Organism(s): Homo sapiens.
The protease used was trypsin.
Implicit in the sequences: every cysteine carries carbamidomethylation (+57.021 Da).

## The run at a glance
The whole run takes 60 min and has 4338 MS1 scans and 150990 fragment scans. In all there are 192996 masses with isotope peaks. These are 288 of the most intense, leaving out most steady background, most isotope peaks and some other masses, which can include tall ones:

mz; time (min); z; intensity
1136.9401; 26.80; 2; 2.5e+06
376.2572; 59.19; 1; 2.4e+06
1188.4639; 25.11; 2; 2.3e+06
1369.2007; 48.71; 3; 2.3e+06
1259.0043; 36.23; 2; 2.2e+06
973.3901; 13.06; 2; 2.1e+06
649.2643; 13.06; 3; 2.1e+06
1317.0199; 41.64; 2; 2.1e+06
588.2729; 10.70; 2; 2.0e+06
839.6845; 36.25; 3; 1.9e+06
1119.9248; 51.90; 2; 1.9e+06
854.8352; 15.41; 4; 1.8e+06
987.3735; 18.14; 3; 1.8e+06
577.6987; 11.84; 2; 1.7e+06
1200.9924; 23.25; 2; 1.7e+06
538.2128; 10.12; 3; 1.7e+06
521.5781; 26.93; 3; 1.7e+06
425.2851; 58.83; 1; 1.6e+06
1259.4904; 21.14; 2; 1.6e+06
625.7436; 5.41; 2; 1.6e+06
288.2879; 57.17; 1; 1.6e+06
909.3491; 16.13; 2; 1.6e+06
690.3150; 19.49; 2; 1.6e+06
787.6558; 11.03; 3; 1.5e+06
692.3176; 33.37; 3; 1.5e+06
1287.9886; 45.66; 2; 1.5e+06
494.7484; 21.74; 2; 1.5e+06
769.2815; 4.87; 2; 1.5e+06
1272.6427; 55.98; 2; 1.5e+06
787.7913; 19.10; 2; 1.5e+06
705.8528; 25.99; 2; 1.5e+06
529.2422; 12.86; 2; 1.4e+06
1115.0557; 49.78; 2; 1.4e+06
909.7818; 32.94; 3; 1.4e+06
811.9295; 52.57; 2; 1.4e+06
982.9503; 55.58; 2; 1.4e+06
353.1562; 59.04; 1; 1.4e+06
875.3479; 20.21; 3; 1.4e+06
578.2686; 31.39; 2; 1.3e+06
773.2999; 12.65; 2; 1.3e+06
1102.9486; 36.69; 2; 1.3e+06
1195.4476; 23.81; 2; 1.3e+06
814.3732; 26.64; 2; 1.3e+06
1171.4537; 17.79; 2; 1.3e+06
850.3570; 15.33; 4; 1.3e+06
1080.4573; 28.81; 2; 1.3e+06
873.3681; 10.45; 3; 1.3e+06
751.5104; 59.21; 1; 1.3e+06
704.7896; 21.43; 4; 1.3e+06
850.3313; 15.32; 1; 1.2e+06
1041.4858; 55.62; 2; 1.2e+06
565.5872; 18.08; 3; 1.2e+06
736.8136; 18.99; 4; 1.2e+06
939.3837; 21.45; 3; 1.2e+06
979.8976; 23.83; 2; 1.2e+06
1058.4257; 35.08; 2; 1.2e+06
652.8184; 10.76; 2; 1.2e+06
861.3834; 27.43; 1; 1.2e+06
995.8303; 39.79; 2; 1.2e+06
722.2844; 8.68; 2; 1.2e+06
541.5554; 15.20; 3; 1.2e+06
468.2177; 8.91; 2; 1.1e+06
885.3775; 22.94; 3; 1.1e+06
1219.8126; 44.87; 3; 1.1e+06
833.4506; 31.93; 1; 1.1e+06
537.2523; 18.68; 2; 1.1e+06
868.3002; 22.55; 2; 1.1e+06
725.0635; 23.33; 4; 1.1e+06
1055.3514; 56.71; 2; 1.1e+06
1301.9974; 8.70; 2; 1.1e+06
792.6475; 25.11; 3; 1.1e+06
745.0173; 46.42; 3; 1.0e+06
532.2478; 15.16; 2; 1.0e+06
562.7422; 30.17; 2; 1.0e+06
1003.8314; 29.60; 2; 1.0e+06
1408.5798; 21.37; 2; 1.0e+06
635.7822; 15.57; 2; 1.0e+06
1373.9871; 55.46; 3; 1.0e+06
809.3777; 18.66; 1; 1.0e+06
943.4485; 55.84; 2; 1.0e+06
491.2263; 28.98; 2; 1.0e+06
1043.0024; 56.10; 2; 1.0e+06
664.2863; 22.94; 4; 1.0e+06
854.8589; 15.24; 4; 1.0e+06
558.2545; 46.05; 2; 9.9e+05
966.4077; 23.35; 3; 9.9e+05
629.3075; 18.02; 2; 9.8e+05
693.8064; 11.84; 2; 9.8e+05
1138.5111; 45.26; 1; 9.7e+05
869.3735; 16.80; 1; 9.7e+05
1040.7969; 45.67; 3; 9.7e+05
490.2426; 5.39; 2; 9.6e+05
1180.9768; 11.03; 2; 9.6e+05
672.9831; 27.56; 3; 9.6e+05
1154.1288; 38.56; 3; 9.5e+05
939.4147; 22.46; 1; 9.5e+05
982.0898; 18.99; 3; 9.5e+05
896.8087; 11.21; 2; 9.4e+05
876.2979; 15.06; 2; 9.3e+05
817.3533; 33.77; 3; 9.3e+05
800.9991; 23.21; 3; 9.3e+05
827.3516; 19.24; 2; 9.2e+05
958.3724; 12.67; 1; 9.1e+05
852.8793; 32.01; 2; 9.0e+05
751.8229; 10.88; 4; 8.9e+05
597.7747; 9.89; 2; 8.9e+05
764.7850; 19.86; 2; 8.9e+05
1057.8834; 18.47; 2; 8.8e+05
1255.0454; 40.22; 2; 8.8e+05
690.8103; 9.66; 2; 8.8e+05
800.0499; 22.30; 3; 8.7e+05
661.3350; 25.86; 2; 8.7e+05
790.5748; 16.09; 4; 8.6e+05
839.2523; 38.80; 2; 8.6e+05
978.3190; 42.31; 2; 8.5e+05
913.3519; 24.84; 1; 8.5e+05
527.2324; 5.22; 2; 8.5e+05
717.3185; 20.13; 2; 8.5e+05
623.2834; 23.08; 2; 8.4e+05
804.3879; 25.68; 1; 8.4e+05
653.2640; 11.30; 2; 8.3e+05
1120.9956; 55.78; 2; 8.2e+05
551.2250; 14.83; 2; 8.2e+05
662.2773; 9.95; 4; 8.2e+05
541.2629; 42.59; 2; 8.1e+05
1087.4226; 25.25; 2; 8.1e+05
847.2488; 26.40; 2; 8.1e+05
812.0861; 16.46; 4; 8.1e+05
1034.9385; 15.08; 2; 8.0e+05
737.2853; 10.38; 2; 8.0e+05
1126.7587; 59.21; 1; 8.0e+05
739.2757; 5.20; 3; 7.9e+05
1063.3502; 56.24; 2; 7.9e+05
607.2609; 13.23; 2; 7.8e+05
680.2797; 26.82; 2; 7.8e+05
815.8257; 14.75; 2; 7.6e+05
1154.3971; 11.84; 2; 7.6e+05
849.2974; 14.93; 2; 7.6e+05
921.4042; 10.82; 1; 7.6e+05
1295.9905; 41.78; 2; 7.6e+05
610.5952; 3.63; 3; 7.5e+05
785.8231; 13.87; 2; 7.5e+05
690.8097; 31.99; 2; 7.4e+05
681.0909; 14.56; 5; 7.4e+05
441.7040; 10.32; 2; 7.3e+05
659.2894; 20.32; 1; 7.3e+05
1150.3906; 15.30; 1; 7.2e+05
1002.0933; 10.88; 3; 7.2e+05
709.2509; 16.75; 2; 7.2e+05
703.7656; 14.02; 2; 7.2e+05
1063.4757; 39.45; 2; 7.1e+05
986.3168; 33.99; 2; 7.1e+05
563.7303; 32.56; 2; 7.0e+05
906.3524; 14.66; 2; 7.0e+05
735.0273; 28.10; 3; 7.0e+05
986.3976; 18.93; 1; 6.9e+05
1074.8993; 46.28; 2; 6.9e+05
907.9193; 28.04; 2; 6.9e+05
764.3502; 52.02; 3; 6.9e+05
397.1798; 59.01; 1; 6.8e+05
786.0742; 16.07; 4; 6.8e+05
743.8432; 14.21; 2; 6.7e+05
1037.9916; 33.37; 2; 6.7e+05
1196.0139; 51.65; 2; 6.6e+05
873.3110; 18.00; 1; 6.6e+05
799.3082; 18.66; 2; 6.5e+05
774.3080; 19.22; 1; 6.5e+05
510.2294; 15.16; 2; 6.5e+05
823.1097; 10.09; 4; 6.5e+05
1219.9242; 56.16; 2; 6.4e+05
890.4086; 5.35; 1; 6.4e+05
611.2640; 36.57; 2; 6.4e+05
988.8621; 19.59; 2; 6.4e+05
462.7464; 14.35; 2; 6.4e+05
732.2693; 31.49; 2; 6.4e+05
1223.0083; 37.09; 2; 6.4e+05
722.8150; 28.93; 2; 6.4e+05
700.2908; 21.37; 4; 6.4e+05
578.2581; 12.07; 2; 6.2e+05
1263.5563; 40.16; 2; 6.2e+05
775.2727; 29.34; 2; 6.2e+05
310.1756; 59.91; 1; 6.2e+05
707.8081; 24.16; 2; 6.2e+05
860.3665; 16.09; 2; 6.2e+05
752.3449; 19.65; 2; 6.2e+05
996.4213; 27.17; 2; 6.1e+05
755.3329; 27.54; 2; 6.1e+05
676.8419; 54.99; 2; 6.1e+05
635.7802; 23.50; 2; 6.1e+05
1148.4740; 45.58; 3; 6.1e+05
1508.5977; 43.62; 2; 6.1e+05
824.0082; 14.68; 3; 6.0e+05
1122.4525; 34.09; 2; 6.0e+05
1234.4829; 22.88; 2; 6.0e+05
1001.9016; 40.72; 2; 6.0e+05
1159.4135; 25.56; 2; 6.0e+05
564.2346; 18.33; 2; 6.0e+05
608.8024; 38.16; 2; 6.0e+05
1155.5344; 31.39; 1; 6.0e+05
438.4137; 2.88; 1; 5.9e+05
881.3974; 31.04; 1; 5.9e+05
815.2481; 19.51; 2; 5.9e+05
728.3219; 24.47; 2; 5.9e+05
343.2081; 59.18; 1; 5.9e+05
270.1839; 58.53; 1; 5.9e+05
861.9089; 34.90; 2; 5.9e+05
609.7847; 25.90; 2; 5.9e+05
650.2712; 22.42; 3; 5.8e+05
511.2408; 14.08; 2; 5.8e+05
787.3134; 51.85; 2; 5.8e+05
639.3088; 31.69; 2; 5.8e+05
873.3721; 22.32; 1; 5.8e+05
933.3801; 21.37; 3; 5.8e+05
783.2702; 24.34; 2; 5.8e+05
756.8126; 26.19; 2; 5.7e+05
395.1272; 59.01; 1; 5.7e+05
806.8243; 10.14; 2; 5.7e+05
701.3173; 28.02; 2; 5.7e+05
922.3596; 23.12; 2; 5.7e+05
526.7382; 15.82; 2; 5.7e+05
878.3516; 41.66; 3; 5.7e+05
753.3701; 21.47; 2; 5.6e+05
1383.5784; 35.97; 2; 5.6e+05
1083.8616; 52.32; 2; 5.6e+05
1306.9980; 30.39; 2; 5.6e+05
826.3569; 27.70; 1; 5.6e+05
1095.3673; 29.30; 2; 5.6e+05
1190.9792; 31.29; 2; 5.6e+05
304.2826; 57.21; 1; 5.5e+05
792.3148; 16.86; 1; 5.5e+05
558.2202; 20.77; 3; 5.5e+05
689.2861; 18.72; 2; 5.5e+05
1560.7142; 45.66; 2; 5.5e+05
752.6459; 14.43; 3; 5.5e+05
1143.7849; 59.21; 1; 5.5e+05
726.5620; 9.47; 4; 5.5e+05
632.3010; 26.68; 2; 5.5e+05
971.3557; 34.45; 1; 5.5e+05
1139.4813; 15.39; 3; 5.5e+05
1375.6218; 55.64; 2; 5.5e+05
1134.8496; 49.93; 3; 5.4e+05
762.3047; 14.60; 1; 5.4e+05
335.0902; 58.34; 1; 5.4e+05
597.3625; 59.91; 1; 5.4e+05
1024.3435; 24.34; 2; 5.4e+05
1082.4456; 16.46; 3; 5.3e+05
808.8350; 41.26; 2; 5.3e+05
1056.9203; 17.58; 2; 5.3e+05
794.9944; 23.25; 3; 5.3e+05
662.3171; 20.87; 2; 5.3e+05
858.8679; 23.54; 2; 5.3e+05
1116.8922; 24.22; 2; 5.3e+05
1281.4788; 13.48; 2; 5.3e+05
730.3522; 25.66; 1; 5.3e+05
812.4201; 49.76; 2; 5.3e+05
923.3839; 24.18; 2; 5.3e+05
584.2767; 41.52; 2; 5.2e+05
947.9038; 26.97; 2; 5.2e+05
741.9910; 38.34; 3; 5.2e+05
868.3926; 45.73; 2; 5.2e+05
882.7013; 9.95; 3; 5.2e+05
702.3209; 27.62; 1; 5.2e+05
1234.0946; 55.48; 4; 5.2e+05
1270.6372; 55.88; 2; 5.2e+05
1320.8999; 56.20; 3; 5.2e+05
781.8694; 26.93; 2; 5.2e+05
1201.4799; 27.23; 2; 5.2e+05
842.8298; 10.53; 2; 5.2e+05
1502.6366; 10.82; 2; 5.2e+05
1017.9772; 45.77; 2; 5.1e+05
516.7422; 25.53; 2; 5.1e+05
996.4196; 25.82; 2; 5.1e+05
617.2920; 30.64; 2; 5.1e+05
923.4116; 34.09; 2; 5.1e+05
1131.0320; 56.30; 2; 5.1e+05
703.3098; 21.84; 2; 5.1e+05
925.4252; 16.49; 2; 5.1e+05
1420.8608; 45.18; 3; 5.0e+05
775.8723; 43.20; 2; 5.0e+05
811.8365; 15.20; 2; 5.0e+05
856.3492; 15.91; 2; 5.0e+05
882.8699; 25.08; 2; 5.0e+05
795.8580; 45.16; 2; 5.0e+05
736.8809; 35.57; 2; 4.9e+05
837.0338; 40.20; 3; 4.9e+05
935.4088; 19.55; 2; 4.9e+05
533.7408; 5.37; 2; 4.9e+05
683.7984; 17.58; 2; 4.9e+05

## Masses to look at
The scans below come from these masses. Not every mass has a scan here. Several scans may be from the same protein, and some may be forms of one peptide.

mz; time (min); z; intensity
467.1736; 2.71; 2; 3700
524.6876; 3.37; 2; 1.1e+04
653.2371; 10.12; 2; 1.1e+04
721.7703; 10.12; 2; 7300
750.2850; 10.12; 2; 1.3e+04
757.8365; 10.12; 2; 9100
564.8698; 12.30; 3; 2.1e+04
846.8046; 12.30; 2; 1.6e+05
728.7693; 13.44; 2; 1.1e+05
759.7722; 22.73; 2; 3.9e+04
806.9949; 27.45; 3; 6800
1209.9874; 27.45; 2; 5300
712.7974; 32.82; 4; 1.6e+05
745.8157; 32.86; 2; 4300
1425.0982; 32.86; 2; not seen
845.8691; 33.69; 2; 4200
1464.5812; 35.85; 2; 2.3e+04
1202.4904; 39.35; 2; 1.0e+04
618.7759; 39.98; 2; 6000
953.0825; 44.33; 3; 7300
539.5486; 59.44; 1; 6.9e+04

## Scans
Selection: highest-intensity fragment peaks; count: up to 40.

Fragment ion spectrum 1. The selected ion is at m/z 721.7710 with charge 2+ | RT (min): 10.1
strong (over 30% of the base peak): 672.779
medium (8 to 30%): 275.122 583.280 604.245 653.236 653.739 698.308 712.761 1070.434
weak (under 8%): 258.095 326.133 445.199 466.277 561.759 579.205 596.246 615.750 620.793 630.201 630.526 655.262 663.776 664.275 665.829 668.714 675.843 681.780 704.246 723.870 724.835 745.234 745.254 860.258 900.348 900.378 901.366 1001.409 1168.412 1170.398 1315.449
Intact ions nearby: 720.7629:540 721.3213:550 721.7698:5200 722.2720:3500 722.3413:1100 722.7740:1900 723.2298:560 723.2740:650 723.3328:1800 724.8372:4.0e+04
Fragment annotation:
b2 275.122
b4-H3PO4 445.199
y5 583.280
y11-H3PO4 2+ 604.245
b5 630.201
y11 2+ 653.236
y11 2+ isotope 653.739
precursor-H3PO4 2+ 672.779
y6 698.308
precursor-H2O 2+ 712.761
b6 745.234
b7 860.258
y8 900.378
y9 1001.409
y10-H3PO4 1070.434
y10 1168.412
Plausible peptides: {"HHS[Phospho]TSDDSSAYR": "probable, 95%"}

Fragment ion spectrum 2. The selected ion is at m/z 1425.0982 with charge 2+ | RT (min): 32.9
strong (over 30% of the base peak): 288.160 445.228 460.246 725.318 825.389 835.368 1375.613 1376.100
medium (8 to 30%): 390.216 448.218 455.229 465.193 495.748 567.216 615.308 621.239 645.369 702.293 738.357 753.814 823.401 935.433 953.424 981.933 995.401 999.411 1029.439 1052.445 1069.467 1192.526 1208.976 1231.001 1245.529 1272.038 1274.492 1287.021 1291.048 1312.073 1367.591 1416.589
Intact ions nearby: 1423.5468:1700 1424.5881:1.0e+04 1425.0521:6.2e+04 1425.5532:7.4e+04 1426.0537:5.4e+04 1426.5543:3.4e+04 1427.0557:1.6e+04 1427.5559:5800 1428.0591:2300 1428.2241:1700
Fragment annotation:
b4 445.228
y3 448.218
b6-H2O 615.308
y5 725.318
b8 835.368
y7-H2O 935.433
y7 953.424
precursor-H3PO4 2+ 1375.613
Plausible peptides: {"IGHHSTSDDSSAYRS[Phospho]VDEVNYWDK picked at isotope +1": "unlikely, 20%", "IGHHSTSDDS[Phospho]SAYRSVDEVNYWDK picked at isotope +1": "unlikely, 15%", "IGHHSTSDDSS[Phospho]AYRSVDEVNYWDK picked at isotope +1": "unlikely, 10%", "IGHHS[Phospho]TSDDSSAYRSVDEVNYWDK picked at isotope +1": "unlikely, 5%", "something else": "possible, 50%"}
The site of the modification is ambiguous.

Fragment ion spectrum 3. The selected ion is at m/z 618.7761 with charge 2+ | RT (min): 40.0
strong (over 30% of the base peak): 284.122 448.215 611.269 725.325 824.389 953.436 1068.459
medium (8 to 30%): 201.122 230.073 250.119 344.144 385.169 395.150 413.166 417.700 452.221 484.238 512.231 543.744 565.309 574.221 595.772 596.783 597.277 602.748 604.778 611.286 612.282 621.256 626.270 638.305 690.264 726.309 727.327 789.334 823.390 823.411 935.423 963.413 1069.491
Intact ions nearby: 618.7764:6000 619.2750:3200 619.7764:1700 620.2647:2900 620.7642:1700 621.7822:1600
Fragment annotation:
b3 284.122
int VDE 344.144
a4 385.169
b4-H2O 395.150
b4 413.166
y3 448.215
a5 484.238
b5 512.231
y4 611.286
b6 626.270
y5 725.325
b7 789.334
y6 824.389
y7-H2O 935.423
y7 953.436
y8 1068.459
Plausible peptides: {"S[Dehydrated]VDEVNYWDK": "probable, 90%"}

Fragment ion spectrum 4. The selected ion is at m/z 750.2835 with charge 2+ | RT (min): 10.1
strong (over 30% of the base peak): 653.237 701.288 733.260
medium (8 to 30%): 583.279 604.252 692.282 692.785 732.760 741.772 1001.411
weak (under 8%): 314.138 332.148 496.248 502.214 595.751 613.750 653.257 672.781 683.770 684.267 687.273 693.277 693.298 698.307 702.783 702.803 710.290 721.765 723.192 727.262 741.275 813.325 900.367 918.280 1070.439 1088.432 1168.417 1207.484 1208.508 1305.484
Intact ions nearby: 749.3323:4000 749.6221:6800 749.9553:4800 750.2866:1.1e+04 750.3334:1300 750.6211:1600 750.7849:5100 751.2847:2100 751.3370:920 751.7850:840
Relative to scan 1, this peptide measures about 57.03 Da heavier. The two peak together, so the shorter may have broken off the longer in the ion source. The peaks in common include that scan's y5, y6, y8, y9, y10 and y11 2+. Moved by the same mass: scan 1's b2 to 332.148 (b3 here).
Fragment annotation:
b3-H2O 314.138
b3 332.148
y4 496.248
b5-H3PO4 502.214
y5 583.279
y11-H3PO4 2+ 604.252
y11 2+ 653.237
y12-H3PO4 2+ 672.781
y6 698.307
precursor-H3PO4 2+ 701.288
y12 2+ 721.765
precursor-H2O 2+ 741.275
precursor-NH3 2+ 741.772
y7 813.325
y8 900.367
y9 1001.411
y10-H3PO4 1070.439
y10 1168.417
y11-H3PO4 1207.484
Plausible peptides: {"GHHS[Phospho]TSDDSSAYR": "confident, 98%"}

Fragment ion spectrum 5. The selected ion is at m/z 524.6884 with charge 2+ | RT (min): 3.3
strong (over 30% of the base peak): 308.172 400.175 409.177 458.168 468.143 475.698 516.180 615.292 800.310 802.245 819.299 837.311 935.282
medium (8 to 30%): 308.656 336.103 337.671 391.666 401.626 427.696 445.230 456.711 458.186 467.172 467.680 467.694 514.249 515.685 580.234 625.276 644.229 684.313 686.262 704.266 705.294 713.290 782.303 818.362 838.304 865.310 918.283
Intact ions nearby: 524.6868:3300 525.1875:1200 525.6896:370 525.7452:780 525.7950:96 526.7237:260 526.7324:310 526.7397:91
Fragment annotation:
b3 308.172
y3 336.103
b8-H3PO4 2+ 409.177
b4 445.230
b8 2+ 458.168
y8 2+ 468.143
precursor-H3PO4 2+ 475.698
b5-H3PO4 514.249
precursor-H2O 2+ 515.685
precursor-NH3 2+ 516.180
b6-H3PO4 615.292
b6 713.290
b7-H2O 782.303
b7 800.310
y8-H3PO4 837.311
y8 935.282
Plausible peptides: {"IGHHS[Phospho]TSDD": "probable, 90%"}

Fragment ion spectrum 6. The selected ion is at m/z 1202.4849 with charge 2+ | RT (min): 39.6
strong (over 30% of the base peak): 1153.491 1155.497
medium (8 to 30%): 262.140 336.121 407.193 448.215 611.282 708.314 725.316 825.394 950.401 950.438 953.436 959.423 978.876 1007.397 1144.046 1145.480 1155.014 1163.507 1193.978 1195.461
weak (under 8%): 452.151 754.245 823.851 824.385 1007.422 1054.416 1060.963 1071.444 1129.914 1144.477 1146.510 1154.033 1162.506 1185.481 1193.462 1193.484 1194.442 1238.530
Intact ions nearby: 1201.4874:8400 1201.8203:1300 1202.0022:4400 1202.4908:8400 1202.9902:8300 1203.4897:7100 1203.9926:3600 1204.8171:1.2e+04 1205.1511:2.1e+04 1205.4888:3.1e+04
Fragment annotation:
y2 262.140
y3 448.215
y4 611.282
y5 725.316
y6 824.385
y7 953.436
b17 2+ 978.876
y16 2+ 1007.422
precursor-H3PO4 2+ 1153.491
precursor-H2O 2+ 1193.484
precursor-NH3 2+ 1193.978
b12-H3PO4 1238.530
Plausible peptides: {"STSDDSSAYRS[Phospho]VDEVNYWDK": "unlikely, 20%", "S[Phospho]TSDDSSAYRSVDEVNYWDK": "unlikely, 20%", "STSDDS[Phospho]SAYRSVDEVNYWDK": "unlikely, 20%", "STSDDSS[Phospho]AYRSVDEVNYWDK": "unlikely, 20%", "something else": "unlikely, 20%"}
The site of the modification is ambiguous.

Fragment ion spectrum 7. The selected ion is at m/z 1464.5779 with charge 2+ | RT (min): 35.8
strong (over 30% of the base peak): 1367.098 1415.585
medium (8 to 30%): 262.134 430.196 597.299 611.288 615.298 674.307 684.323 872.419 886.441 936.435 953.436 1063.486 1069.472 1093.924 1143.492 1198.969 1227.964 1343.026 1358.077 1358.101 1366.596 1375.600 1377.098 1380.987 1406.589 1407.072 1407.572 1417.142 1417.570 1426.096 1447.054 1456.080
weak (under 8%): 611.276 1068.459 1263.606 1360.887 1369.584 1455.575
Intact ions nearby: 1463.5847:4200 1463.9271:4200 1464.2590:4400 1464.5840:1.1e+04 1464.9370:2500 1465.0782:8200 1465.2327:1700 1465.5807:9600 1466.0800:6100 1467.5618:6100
Fragment annotation: -
Plausible peptides: no reliable match

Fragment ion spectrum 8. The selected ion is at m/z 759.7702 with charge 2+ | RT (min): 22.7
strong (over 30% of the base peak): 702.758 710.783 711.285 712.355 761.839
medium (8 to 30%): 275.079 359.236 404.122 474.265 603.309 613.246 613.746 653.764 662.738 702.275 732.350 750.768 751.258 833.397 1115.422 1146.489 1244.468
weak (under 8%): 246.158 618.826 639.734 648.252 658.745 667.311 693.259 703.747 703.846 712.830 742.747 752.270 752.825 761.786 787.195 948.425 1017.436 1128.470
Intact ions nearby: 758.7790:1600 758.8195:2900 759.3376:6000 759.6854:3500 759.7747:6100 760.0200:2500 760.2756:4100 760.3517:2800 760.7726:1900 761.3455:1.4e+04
Fragment annotation:
y2 246.158
b2 275.079
y3 359.236
b3 404.122
y4 474.265
y5 603.309
y11-H3PO4 2+ 653.764
y11 2+ 702.758
precursor-H3PO4 2+ 710.783
precursor-H3PO4 2+ isotope 711.285
y6 732.350
precursor-H2O 2+ 750.768
precursor-NH3 2+ 751.258
b6 787.195
y7 833.397
y8 948.425
y9-H3PO4 1017.436
y9 1115.422
y10-H3PO4 1146.489
y10 1244.468
Plausible peptides: {"NCES[Phospho]DTEEDIAR": "confident, 99%"}

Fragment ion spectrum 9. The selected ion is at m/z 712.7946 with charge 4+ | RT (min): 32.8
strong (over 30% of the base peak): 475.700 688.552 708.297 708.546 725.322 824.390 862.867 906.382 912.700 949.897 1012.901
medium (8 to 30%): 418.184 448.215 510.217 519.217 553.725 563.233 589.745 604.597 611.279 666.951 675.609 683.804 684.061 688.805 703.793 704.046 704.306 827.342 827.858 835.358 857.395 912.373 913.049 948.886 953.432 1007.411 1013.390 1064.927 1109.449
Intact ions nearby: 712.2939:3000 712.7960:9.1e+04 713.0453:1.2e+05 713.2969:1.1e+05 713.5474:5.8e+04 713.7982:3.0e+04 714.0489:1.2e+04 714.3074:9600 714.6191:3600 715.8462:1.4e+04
Relative to scan 3, the neutral mass is about 1611.61 Da heavier. Shared peaks include scan 3's y3, y4, y5, y6 and y7.
Fragment annotation:
b8 2+ 418.184
y3 448.215
b9 2+ 475.700
b10-H2O 2+ 510.217
b10 2+ 519.217
b11-H2O 2+ 553.725
y14 3+ 604.597
y4 611.279
b18 3+ 675.609
precursor-H2O 4+ 708.297
precursor-NH3 4+ 708.546
y5 725.322
y6 824.390
y12 2+ 827.342
b8 835.358
y13 2+ 862.867
y14 2+ 906.382
y23 3+ 912.373
y23 3+ isotope 912.700
y15 2+ 949.897
y7 953.432
y16 2+ 1007.411
b18 2+ 1012.901
y17 2+ 1064.927
Plausible peptides: {"IGHHSTSDDSSAY[Phospho]RSVDEVNYWDK": "possible, 50%", "IGHHSTSDDSSAYRS[Phospho]VDEVNYWDK": "possible, 45%"}
The site of the modification is ambiguous.

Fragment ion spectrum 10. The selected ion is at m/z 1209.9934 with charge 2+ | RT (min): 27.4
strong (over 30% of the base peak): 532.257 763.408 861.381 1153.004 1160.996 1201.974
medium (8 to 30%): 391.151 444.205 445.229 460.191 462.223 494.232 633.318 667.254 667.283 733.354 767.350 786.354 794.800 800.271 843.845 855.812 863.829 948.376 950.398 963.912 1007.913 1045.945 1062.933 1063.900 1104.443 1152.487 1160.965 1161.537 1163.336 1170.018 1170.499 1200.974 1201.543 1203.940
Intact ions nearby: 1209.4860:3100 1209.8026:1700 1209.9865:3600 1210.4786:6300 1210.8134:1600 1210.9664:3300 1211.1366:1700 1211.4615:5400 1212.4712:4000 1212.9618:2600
Fragment annotation:
b4 445.229
b5 532.257
b6 633.318
b17 2+ 948.376
b9 950.398
b18-H3PO4 2+ 963.912
precursor-H3PO4 2+ 1160.996
precursor-H2O 2+ 1200.974
Plausible peptides: {"IGHHSTSDDSSAYRS[Phospho]VDEVNY": "unlikely, 20%", "IGHHSTSDDSS[Phospho]AYRSVDEVNY": "unlikely, 15%", "IGHHSTSDDS[Phospho]SAYRSVDEVNY": "unlikely, 15%", "something else": "possible, 50%"}
The site of the modification is ambiguous.

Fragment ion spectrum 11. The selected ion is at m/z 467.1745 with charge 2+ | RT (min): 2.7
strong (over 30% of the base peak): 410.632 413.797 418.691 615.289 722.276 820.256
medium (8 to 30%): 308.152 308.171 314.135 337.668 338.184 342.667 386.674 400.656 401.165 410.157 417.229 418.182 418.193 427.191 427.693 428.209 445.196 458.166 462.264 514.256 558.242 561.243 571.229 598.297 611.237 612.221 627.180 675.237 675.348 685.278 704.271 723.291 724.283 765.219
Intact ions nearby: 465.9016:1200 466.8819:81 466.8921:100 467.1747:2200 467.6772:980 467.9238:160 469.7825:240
Compared with scan 5, the neutral mass is about 115.03 Da lighter. The peaks in common include scan 5's b3. Moved by the same mass, divided by the ion's charge: scan 5's b8 2+ to 400.656 (b7 2+ here), y8 to 820.256 (y7 here), y8 2+ to 410.632 (y7 2+ here).
Fragment annotation:
b6-H3PO4 2+ 308.152
b3 308.171
b7 2+ 400.656
y7 2+ 410.632
precursor-H3PO4 2+ 418.182
precursor-H2O 2+ 458.166
b5-H3PO4 514.256
b5 612.221
b6-H3PO4 615.289
y7-H3PO4 722.276
y7 820.256
Plausible peptides: {"IGHHS[Phospho]TSD": "likely, 75%", "IGHHST[Phospho]SD": "unlikely, 10%", "IGHHSTS[Phospho]D": "unlikely, 5%"}
The site of the modification is ambiguous.

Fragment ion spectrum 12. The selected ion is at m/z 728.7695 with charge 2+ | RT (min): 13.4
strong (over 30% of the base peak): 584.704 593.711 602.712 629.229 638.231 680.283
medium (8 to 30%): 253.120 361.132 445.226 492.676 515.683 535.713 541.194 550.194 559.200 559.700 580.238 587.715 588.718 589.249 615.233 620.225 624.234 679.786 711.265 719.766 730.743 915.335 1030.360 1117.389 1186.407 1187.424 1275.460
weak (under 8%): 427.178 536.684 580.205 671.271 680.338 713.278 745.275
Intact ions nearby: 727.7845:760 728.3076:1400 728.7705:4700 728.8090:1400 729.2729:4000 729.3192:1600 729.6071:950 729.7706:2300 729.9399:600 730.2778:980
Fragment annotation:
y2 253.120
int DSSA 361.132
y4 427.178
b4 445.226
b9 2+ 515.683
b10-H2O 2+ 550.194
b10 2+ 559.200
b10 2+ isotope 559.700
b12-H3PO4 2+ 589.249
b11-H2O 2+ 593.711
b11 2+ 602.712
b12-H2O 2+ 629.229
b12 2+ 638.231
precursor-H3PO4 2+ 679.786
precursor-H3PO4 2+ isotope 680.283
b6 713.278
precursor-H2O 2+ 719.766
b8 915.335
b9 1030.360
b10 1117.389
b11-H2O 1186.407
b12 1275.460
Plausible peptides: {"IGHHS[Phospho]TSDDSSAY": "likely, 65%", "IGHHST[Phospho]SDDSSAY": "unlikely, 20%", "IGHHSTS[Phospho]DDSSAY": "unlikely, 10%"}
The site of the modification is ambiguous.

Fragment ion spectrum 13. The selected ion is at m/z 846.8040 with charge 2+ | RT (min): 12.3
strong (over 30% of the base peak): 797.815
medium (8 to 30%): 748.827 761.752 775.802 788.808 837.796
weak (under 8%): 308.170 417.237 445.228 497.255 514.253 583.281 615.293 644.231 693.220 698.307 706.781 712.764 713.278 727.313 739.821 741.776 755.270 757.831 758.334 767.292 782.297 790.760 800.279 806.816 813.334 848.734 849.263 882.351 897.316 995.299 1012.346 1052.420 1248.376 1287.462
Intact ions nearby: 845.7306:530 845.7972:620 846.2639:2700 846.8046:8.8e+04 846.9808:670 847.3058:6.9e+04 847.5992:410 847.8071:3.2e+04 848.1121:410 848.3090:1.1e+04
Compared with scan 4, this peptide measures about 193.04 Da heavier. Shared peaks include that scan's y5, y6 and y7.
Fragment annotation:
b3 308.170
a4 417.237
b4 445.228
b5-H3PO4 514.253
y5 583.281
b6-H3PO4 615.293
y11-H3PO4 2+ 644.231
y11 2+ 693.220
y6 698.307
y12-H3PO4 2+ 712.764
b6 713.278
y12 2+ 761.752
b7-H3PO4 782.297
precursor-H3PO4 2+ 797.815
y7 813.334
precursor-H2O 2+ 837.796
y8-H3PO4 882.351
b8-H3PO4 897.316
b8 995.299
b9-H3PO4 1012.346
y10 1248.376
y11-H3PO4 1287.462
Plausible peptides: {"IGHHS[Phospho]TS[Phospho]DDSSAYR": "probable, 85%", "IGHHST[Phospho]S[Phospho]DDSSAYR": "unlikely, 15%"}
The site of the modification is ambiguous.

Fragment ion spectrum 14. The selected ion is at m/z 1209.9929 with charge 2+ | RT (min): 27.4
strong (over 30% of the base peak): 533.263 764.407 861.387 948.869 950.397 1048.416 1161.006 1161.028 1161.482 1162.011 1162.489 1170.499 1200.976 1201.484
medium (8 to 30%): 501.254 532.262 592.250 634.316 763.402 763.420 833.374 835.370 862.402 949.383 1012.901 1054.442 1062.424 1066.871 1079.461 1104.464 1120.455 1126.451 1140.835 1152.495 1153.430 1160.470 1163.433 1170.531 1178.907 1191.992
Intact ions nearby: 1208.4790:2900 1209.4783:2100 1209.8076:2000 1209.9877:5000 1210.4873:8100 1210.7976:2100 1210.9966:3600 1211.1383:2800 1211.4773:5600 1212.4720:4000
Fragment annotation:
b5 532.262
b8 835.370
b9 950.397
b18 2+ 1012.901
b19 2+ 1062.424
y20-H3PO4 2+ 1104.464
precursor-H3PO4 2+ 1161.006
precursor-H2O 2+ 1200.976
precursor-NH3 2+ 1201.484
Plausible peptides: {"IGHHSTSDDSSAYRS[Phospho]VDEVNY": "unlikely, 20%", "IGHHSTSDDS[Phospho]SAYRSVDEVNY": "unlikely, 15%", "IGHHSTSDDSS[Phospho]AYRSVDEVNY": "unlikely, 15%", "something else": "possible, 50%"}
The site of the modification is ambiguous.

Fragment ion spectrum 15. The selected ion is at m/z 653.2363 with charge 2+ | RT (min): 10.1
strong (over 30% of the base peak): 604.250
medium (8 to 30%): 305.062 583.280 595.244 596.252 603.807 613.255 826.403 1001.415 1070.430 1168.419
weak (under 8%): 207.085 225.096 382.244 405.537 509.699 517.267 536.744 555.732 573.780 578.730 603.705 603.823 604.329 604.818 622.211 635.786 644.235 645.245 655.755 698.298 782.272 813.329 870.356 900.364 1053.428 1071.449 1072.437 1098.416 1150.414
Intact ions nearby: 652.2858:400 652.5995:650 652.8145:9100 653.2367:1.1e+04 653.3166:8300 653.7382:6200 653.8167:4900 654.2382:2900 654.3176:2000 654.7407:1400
Compared with scan 1, this peptide measures about 137.07 Da lighter. The two peak together, so the shorter may have broken off the longer in the ion source. Recurring here: scan 1's y5, y6, y8, y9 and y10.
Fragment annotation:
b2-H3PO4 207.085
b2 305.062
y5 583.280
precursor-H3PO4 2+ 604.250
precursor-H2O 2+ 644.235
y6 698.298
y7 813.329
y8 900.364
y9 1001.415
y10-H3PO4 1070.430
y10-H2O 1150.414
y10 1168.419
Plausible peptides: {"HS[Phospho]TSDDSSAYR": "confident, 98%"}

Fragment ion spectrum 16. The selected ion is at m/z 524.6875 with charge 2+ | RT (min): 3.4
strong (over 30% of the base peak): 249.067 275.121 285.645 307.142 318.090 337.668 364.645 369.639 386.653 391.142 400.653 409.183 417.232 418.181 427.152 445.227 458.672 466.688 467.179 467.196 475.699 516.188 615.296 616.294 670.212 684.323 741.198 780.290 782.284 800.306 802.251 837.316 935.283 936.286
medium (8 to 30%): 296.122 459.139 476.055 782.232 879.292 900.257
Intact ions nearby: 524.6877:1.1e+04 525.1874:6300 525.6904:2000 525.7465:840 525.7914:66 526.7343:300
The same precursor as scan 5 and at about the same time. Shared peaks include that scan's b4, b7 and y8.
Fragment annotation:
y2 249.067
y3-H2O 318.090
b7 2+ 400.653
b8-H3PO4 2+ 409.183
a4 417.232
b4 445.227
y8-H2O 2+ 459.139
precursor-H3PO4 2+ 475.699
b6-H3PO4 615.296
y6 741.198
y7-H3PO4 780.290
b7-H2O 782.284
b7 800.306
y8-H3PO4 837.316
y8 935.283
Plausible peptides: {"IGHHS[Phospho]TSDD": "possible, 55%", "IGHHSTS[Phospho]DD": "unlikely, 30%", "IGHHST[Phospho]SDD": "unlikely, 10%"}
The site of the modification is ambiguous.

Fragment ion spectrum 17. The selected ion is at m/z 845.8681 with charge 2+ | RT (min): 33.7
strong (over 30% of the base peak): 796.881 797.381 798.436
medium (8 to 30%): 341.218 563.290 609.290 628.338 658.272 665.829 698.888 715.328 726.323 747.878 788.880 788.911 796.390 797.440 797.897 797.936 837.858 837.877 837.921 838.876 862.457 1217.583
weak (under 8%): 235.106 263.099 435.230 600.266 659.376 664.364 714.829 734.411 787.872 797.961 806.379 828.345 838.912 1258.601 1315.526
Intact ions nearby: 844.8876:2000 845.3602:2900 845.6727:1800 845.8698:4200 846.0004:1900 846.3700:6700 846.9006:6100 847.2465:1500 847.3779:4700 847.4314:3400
Fragment annotation:
a2 235.106
b2 263.099
y11-H3PO4 2+ 609.290
y11 2+ 658.272
y5 659.376
y12-H3PO4 2+ 665.829
y11 1315.526
Plausible peptides: {"DFLGSSEES[Phospho]EKNLR": "possible, 45%", "DFLGSS[Phospho]EESEKNLR": "unlikely, 10%", "DFLGS[Phospho]SEESEKNLR": "unlikely, 5%", "something else": "possible, 40%"}
The site of the modification is ambiguous.

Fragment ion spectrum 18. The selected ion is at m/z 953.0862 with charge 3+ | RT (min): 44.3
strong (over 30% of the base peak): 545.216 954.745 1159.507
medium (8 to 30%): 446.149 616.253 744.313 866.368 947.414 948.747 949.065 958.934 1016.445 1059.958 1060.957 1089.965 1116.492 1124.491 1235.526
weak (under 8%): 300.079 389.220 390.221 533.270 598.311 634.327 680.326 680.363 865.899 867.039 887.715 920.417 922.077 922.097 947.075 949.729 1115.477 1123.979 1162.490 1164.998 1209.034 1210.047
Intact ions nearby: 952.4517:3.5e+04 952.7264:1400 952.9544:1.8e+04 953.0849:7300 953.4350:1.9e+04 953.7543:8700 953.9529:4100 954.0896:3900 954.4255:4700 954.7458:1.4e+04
Fragment annotation:
b3 389.220
b5 533.270
y9-H2O 2+ 616.253
y22 3+ 866.368
precursor-H3PO4 3+ 920.417
precursor-H2O 3+ 947.075
precursor-NH3 3+ 947.414
y17 2+ 1060.957
Plausible peptides: {"IFQGSFGGPTLYENPHYQS[Phospho]PNMHR": "possible, 50%", "IFQGSFGGPTLYENPHY[Phospho]QSPNMHR": "unlikely, 5%", "something else": "possible, 45%"}
The site of the modification is ambiguous.

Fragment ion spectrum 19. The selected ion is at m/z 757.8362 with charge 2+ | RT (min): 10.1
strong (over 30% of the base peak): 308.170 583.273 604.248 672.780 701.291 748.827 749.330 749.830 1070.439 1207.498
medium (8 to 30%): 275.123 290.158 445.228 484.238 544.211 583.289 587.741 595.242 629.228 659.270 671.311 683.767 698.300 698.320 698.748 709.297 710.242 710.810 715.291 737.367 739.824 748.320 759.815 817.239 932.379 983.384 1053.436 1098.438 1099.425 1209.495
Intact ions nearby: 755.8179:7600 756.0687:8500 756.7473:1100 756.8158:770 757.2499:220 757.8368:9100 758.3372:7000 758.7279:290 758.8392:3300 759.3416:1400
Fragment annotation:
int HH 275.123
b3-H2O 290.158
b3 308.170
b4 445.228
y5 583.289
y11-H2O 2+ 595.242
y11 2+ 604.248
y12 2+ 672.780
y6 698.320
y13 2+ 701.291
precursor-H2O 2+ 748.827
precursor-NH3 2+ 749.330
precursor-NH3 2+ isotope 749.830
b9 932.379
y10 1070.439
y11 1207.498
Plausible peptides: {"IGHHS[Dehydrated]TSDDSSAYR": "unlikely, 15%", "IGHHSTS[Dehydrated]DDSSAYR": "unlikely, 15%", "IGHHST[Dehydrated]SDDSSAYR": "unlikely, 5%", "something else": "likely, 65%"}
The site of the modification is ambiguous.

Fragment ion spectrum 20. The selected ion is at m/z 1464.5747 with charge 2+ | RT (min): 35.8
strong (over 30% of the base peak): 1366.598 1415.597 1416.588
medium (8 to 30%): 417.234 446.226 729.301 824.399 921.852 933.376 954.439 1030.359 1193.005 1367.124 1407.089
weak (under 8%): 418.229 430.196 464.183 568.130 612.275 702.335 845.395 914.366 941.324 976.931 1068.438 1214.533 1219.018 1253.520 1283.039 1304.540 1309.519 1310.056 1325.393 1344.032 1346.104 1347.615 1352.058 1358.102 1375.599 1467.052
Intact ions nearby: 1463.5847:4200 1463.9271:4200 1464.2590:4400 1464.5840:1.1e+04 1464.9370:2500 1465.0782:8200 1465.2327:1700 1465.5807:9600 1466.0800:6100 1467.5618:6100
Fragment annotation:
b7-H3PO4 702.335
y6 824.399
b16-H2O 2+ 921.852
b9 1030.359
precursor-H3PO4 2+ 1415.597
Plausible peptides: {"IGHHS[Phospho]TSDDSSAYRS[Phospho]VDEVNYWDK": "unlikely, 10%", "IGHHSTS[Phospho]DDSSAYRS[Phospho]VDEVNYWDK": "unlikely, 10%", "IGHHS[Phospho]TSDDSS[Phospho]AYRSVDEVNYWDK": "unlikely, 5%", "IGHHSTS[Phospho]DDSS[Phospho]AYRSVDEVNYWDK": "unlikely, 5%", "something else": "likely, 70%"}
The site of the modification is ambiguous.

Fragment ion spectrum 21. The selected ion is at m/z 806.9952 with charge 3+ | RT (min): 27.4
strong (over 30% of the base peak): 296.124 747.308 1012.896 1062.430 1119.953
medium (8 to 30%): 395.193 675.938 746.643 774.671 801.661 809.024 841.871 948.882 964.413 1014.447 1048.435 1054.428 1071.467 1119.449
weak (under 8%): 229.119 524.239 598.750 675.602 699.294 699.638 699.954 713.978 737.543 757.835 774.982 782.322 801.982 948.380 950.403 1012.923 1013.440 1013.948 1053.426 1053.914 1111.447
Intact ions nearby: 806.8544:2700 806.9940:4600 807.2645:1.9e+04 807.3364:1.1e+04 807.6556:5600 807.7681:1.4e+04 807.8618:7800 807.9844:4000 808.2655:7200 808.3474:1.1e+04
Fragment annotation:
int EV 229.119
y2 296.124
y3 395.193
y4 524.239
b14 2+ 757.835
b16-H3PO4 2+ 841.871
b17 2+ 948.380
b9 950.403
b18 2+ 1012.896
b19-H3PO4 2+ 1013.440
b19-H3PO4 2+ isotope 1013.948
b19-H3PO4 2+ 2nd isotope 1014.447
b19-H2O 2+ 1053.426
b19-NH3 2+ 1053.914
b19 2+ 1062.430
b20 2+ 1119.449
b20 2+ isotope 1119.953
Plausible peptides: {"IGHHSTSDDSSAYRS[Phospho]VDEVNY": "possible, 55%", "IGHHSTSDDS[Phospho]SAYRSVDEVNY": "unlikely, 10%", "IGHHSTSDDSS[Phospho]AYRSVDEVNY": "unlikely, 10%", "something else": "unlikely, 25%"}
The site of the modification is ambiguous.

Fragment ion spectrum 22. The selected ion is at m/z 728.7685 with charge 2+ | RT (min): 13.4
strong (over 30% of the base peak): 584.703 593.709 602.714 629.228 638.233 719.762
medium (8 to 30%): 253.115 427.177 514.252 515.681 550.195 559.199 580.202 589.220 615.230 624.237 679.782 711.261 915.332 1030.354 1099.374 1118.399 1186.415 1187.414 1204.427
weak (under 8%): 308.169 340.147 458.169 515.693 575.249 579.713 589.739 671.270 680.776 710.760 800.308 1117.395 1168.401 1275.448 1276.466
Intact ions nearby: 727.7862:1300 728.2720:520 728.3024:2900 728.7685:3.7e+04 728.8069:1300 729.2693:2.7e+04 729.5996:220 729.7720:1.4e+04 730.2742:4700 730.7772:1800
Compared with scan 5, this peptide measures about 408.16 Da heavier. The peaks in common include scan 5's b3, b7 and b8 2+.
Fragment annotation:
y2 253.115
b3 308.169
y3 340.147
y4 427.177
b8 2+ 458.169
b5-H3PO4 514.252
b9 2+ 515.681
b10-H2O 2+ 550.195
b10 2+ 559.199
b11-H2O 2+ 593.709
b11 2+ 602.714
b12-H2O 2+ 629.228
b12 2+ 638.233
precursor-H3PO4 2+ 679.782
precursor-H2O 2+ 719.762
b7 800.308
b8 915.332
b9 1030.354
b10-H2O 1099.374
b10 1117.395
b11-H2O 1186.415
b11-H2O isotope 1187.414
b11 1204.427
b12 1275.448
Plausible peptides: {"IGHHS[Phospho]TSDDSSAY": "likely, 75%", "IGHHST[Phospho]SDDSSAY": "unlikely, 15%", "IGHHSTS[Phospho]DDSSAY": "unlikely, 10%"}
The site of the modification is ambiguous.

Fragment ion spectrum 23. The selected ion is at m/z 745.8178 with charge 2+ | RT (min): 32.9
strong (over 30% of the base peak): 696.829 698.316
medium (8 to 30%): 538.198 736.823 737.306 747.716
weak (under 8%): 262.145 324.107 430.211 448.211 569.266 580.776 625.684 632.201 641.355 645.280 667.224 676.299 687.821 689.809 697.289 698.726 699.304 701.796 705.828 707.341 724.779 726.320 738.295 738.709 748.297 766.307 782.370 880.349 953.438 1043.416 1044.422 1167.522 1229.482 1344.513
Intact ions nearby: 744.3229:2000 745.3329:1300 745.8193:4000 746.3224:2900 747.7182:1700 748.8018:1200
Compared with scan 3, the neutral mass is about 254.08 Da heavier. The peaks in common include scan 3's y3 and y7. Moved by the same mass: that scan's b3 to 538.198 (b4 here), b5 to 766.307 (b6 here), b6 to 880.349 (b7 here), b7 to 1043.416 (b8 here).
Fragment annotation:
y2 262.145
b2 324.107
y3-H2O 430.211
y3 448.211
b4 538.198
b5-H3PO4 569.266
precursor-H3PO4 2+ 696.829
precursor-H2O 2+ 736.823
precursor-NH3 2+ 737.306
b6-H2O 748.297
b6 766.307
b7-H3PO4 782.370
b7 880.349
y7 953.438
b8 1043.416
y9 1167.522
b9 1229.482
b10 1344.513
Plausible peptides: {"RS[Phospho]VDEVNYWDK": "confident, 99%"}

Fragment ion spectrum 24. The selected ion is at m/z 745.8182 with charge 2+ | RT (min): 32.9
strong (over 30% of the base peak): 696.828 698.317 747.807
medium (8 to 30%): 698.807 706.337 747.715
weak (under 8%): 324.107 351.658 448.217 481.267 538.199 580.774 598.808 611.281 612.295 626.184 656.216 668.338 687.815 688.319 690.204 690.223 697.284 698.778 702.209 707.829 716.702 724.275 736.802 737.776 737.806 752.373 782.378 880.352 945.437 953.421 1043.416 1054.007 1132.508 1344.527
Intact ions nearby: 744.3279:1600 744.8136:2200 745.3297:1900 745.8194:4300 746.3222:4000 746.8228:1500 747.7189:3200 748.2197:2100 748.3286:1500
Same precursor as scan 23 and at about the same time. Recurring here: scan 23's b2, b4, b7, b8, b10 and y3.
Fragment annotation:
b2 324.107
y3 448.217
b4 538.199
y4 611.281
b6-H3PO4 668.338
precursor-H3PO4 2+ 696.828
b7-H3PO4 782.378
b7 880.352
b8-H3PO4 945.437
b8 1043.416
b10 1344.527
Plausible peptides: {"RS[Phospho]VDEVNYWDK": "probable, 90%"}

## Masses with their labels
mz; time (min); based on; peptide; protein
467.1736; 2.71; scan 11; IGHHS[Phospho]TSD (site uncertain); BCKDHA
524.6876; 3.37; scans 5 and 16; IGHHS[Phospho]TSDD; BCKDHA
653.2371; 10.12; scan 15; HS[Phospho]TSDDSSAYR; BCKDHA
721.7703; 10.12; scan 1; HHS[Phospho]TSDDSSAYR; BCKDHA
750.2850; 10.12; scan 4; GHHS[Phospho]TSDDSSAYR; BCKDHA
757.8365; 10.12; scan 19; IGHHS[Dehydrated]TSDDSSAYR (only a guess); BCKDHA, if the peptide is right
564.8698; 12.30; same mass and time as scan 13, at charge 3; IGHHS[Phospho]TS[Phospho]DDSSAYR (site uncertain); BCKDHA
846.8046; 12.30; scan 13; IGHHS[Phospho]TS[Phospho]DDSSAYR (site uncertain); BCKDHA
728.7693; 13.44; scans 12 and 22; IGHHS[Phospho]TSDDSSAY (site uncertain); BCKDHA
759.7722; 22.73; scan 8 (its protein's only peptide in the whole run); NCES[Phospho]DTEEDIAR; DAPK2 (rests on one peptide)
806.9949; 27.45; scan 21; IGHHSTSDDSSAYRS[Phospho]VDEVNY (uncertain); BCKDHA, if the peptide is right
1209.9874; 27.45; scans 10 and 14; IGHHSTSDDSSAYRS[Phospho]VDEVNY (only a guess); BCKDHA, if the peptide is right
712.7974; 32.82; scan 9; IGHHSTSDDSSAY[Phospho]RSVDEVNYWDK (site uncertain); BCKDHA
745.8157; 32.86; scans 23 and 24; RS[Phospho]VDEVNYWDK; BCKDHA
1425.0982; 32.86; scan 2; IGHHSTSDDSSAYRS[Phospho]VDEVNYWDK picked at isotope +1 (only a guess); BCKDHA, if the peptide is right
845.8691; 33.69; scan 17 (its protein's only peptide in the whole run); DFLGSSEES[Phospho]EKNLR (only a guess); LLGL1, if the peptide is right (rests on one peptide)
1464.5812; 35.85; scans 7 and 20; IGHHS[Phospho]TSDDSSAYRS[Phospho]VDEVNYWDK (only a guess); BCKDHA, if the peptide is right
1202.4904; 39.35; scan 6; STSDDSSAYRS[Phospho]VDEVNYWDK (only a guess); BCKDHA, if the peptide is right
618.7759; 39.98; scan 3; S[Dehydrated]VDEVNYWDK; BCKDHA
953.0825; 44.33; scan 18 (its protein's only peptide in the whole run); IFQGSFGGPTLYENPHYQS[Phospho]PNMHR (uncertain); BRIX1, if the peptide is right (rests on one peptide)
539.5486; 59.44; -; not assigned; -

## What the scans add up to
- Scans 1, 3, 4, 5, 9, 11, 12, 13, 15, 16, 22, 23 and 24: 10 peptides of 2-oxoisovalerate dehydrogenase subunit alpha, mitochondrial (BCKDHA, P12694). These scans cover residues 333-356 of its 445 residues. Scans 2, 6, 10, 14, 19, 20 and 21 may belong here too.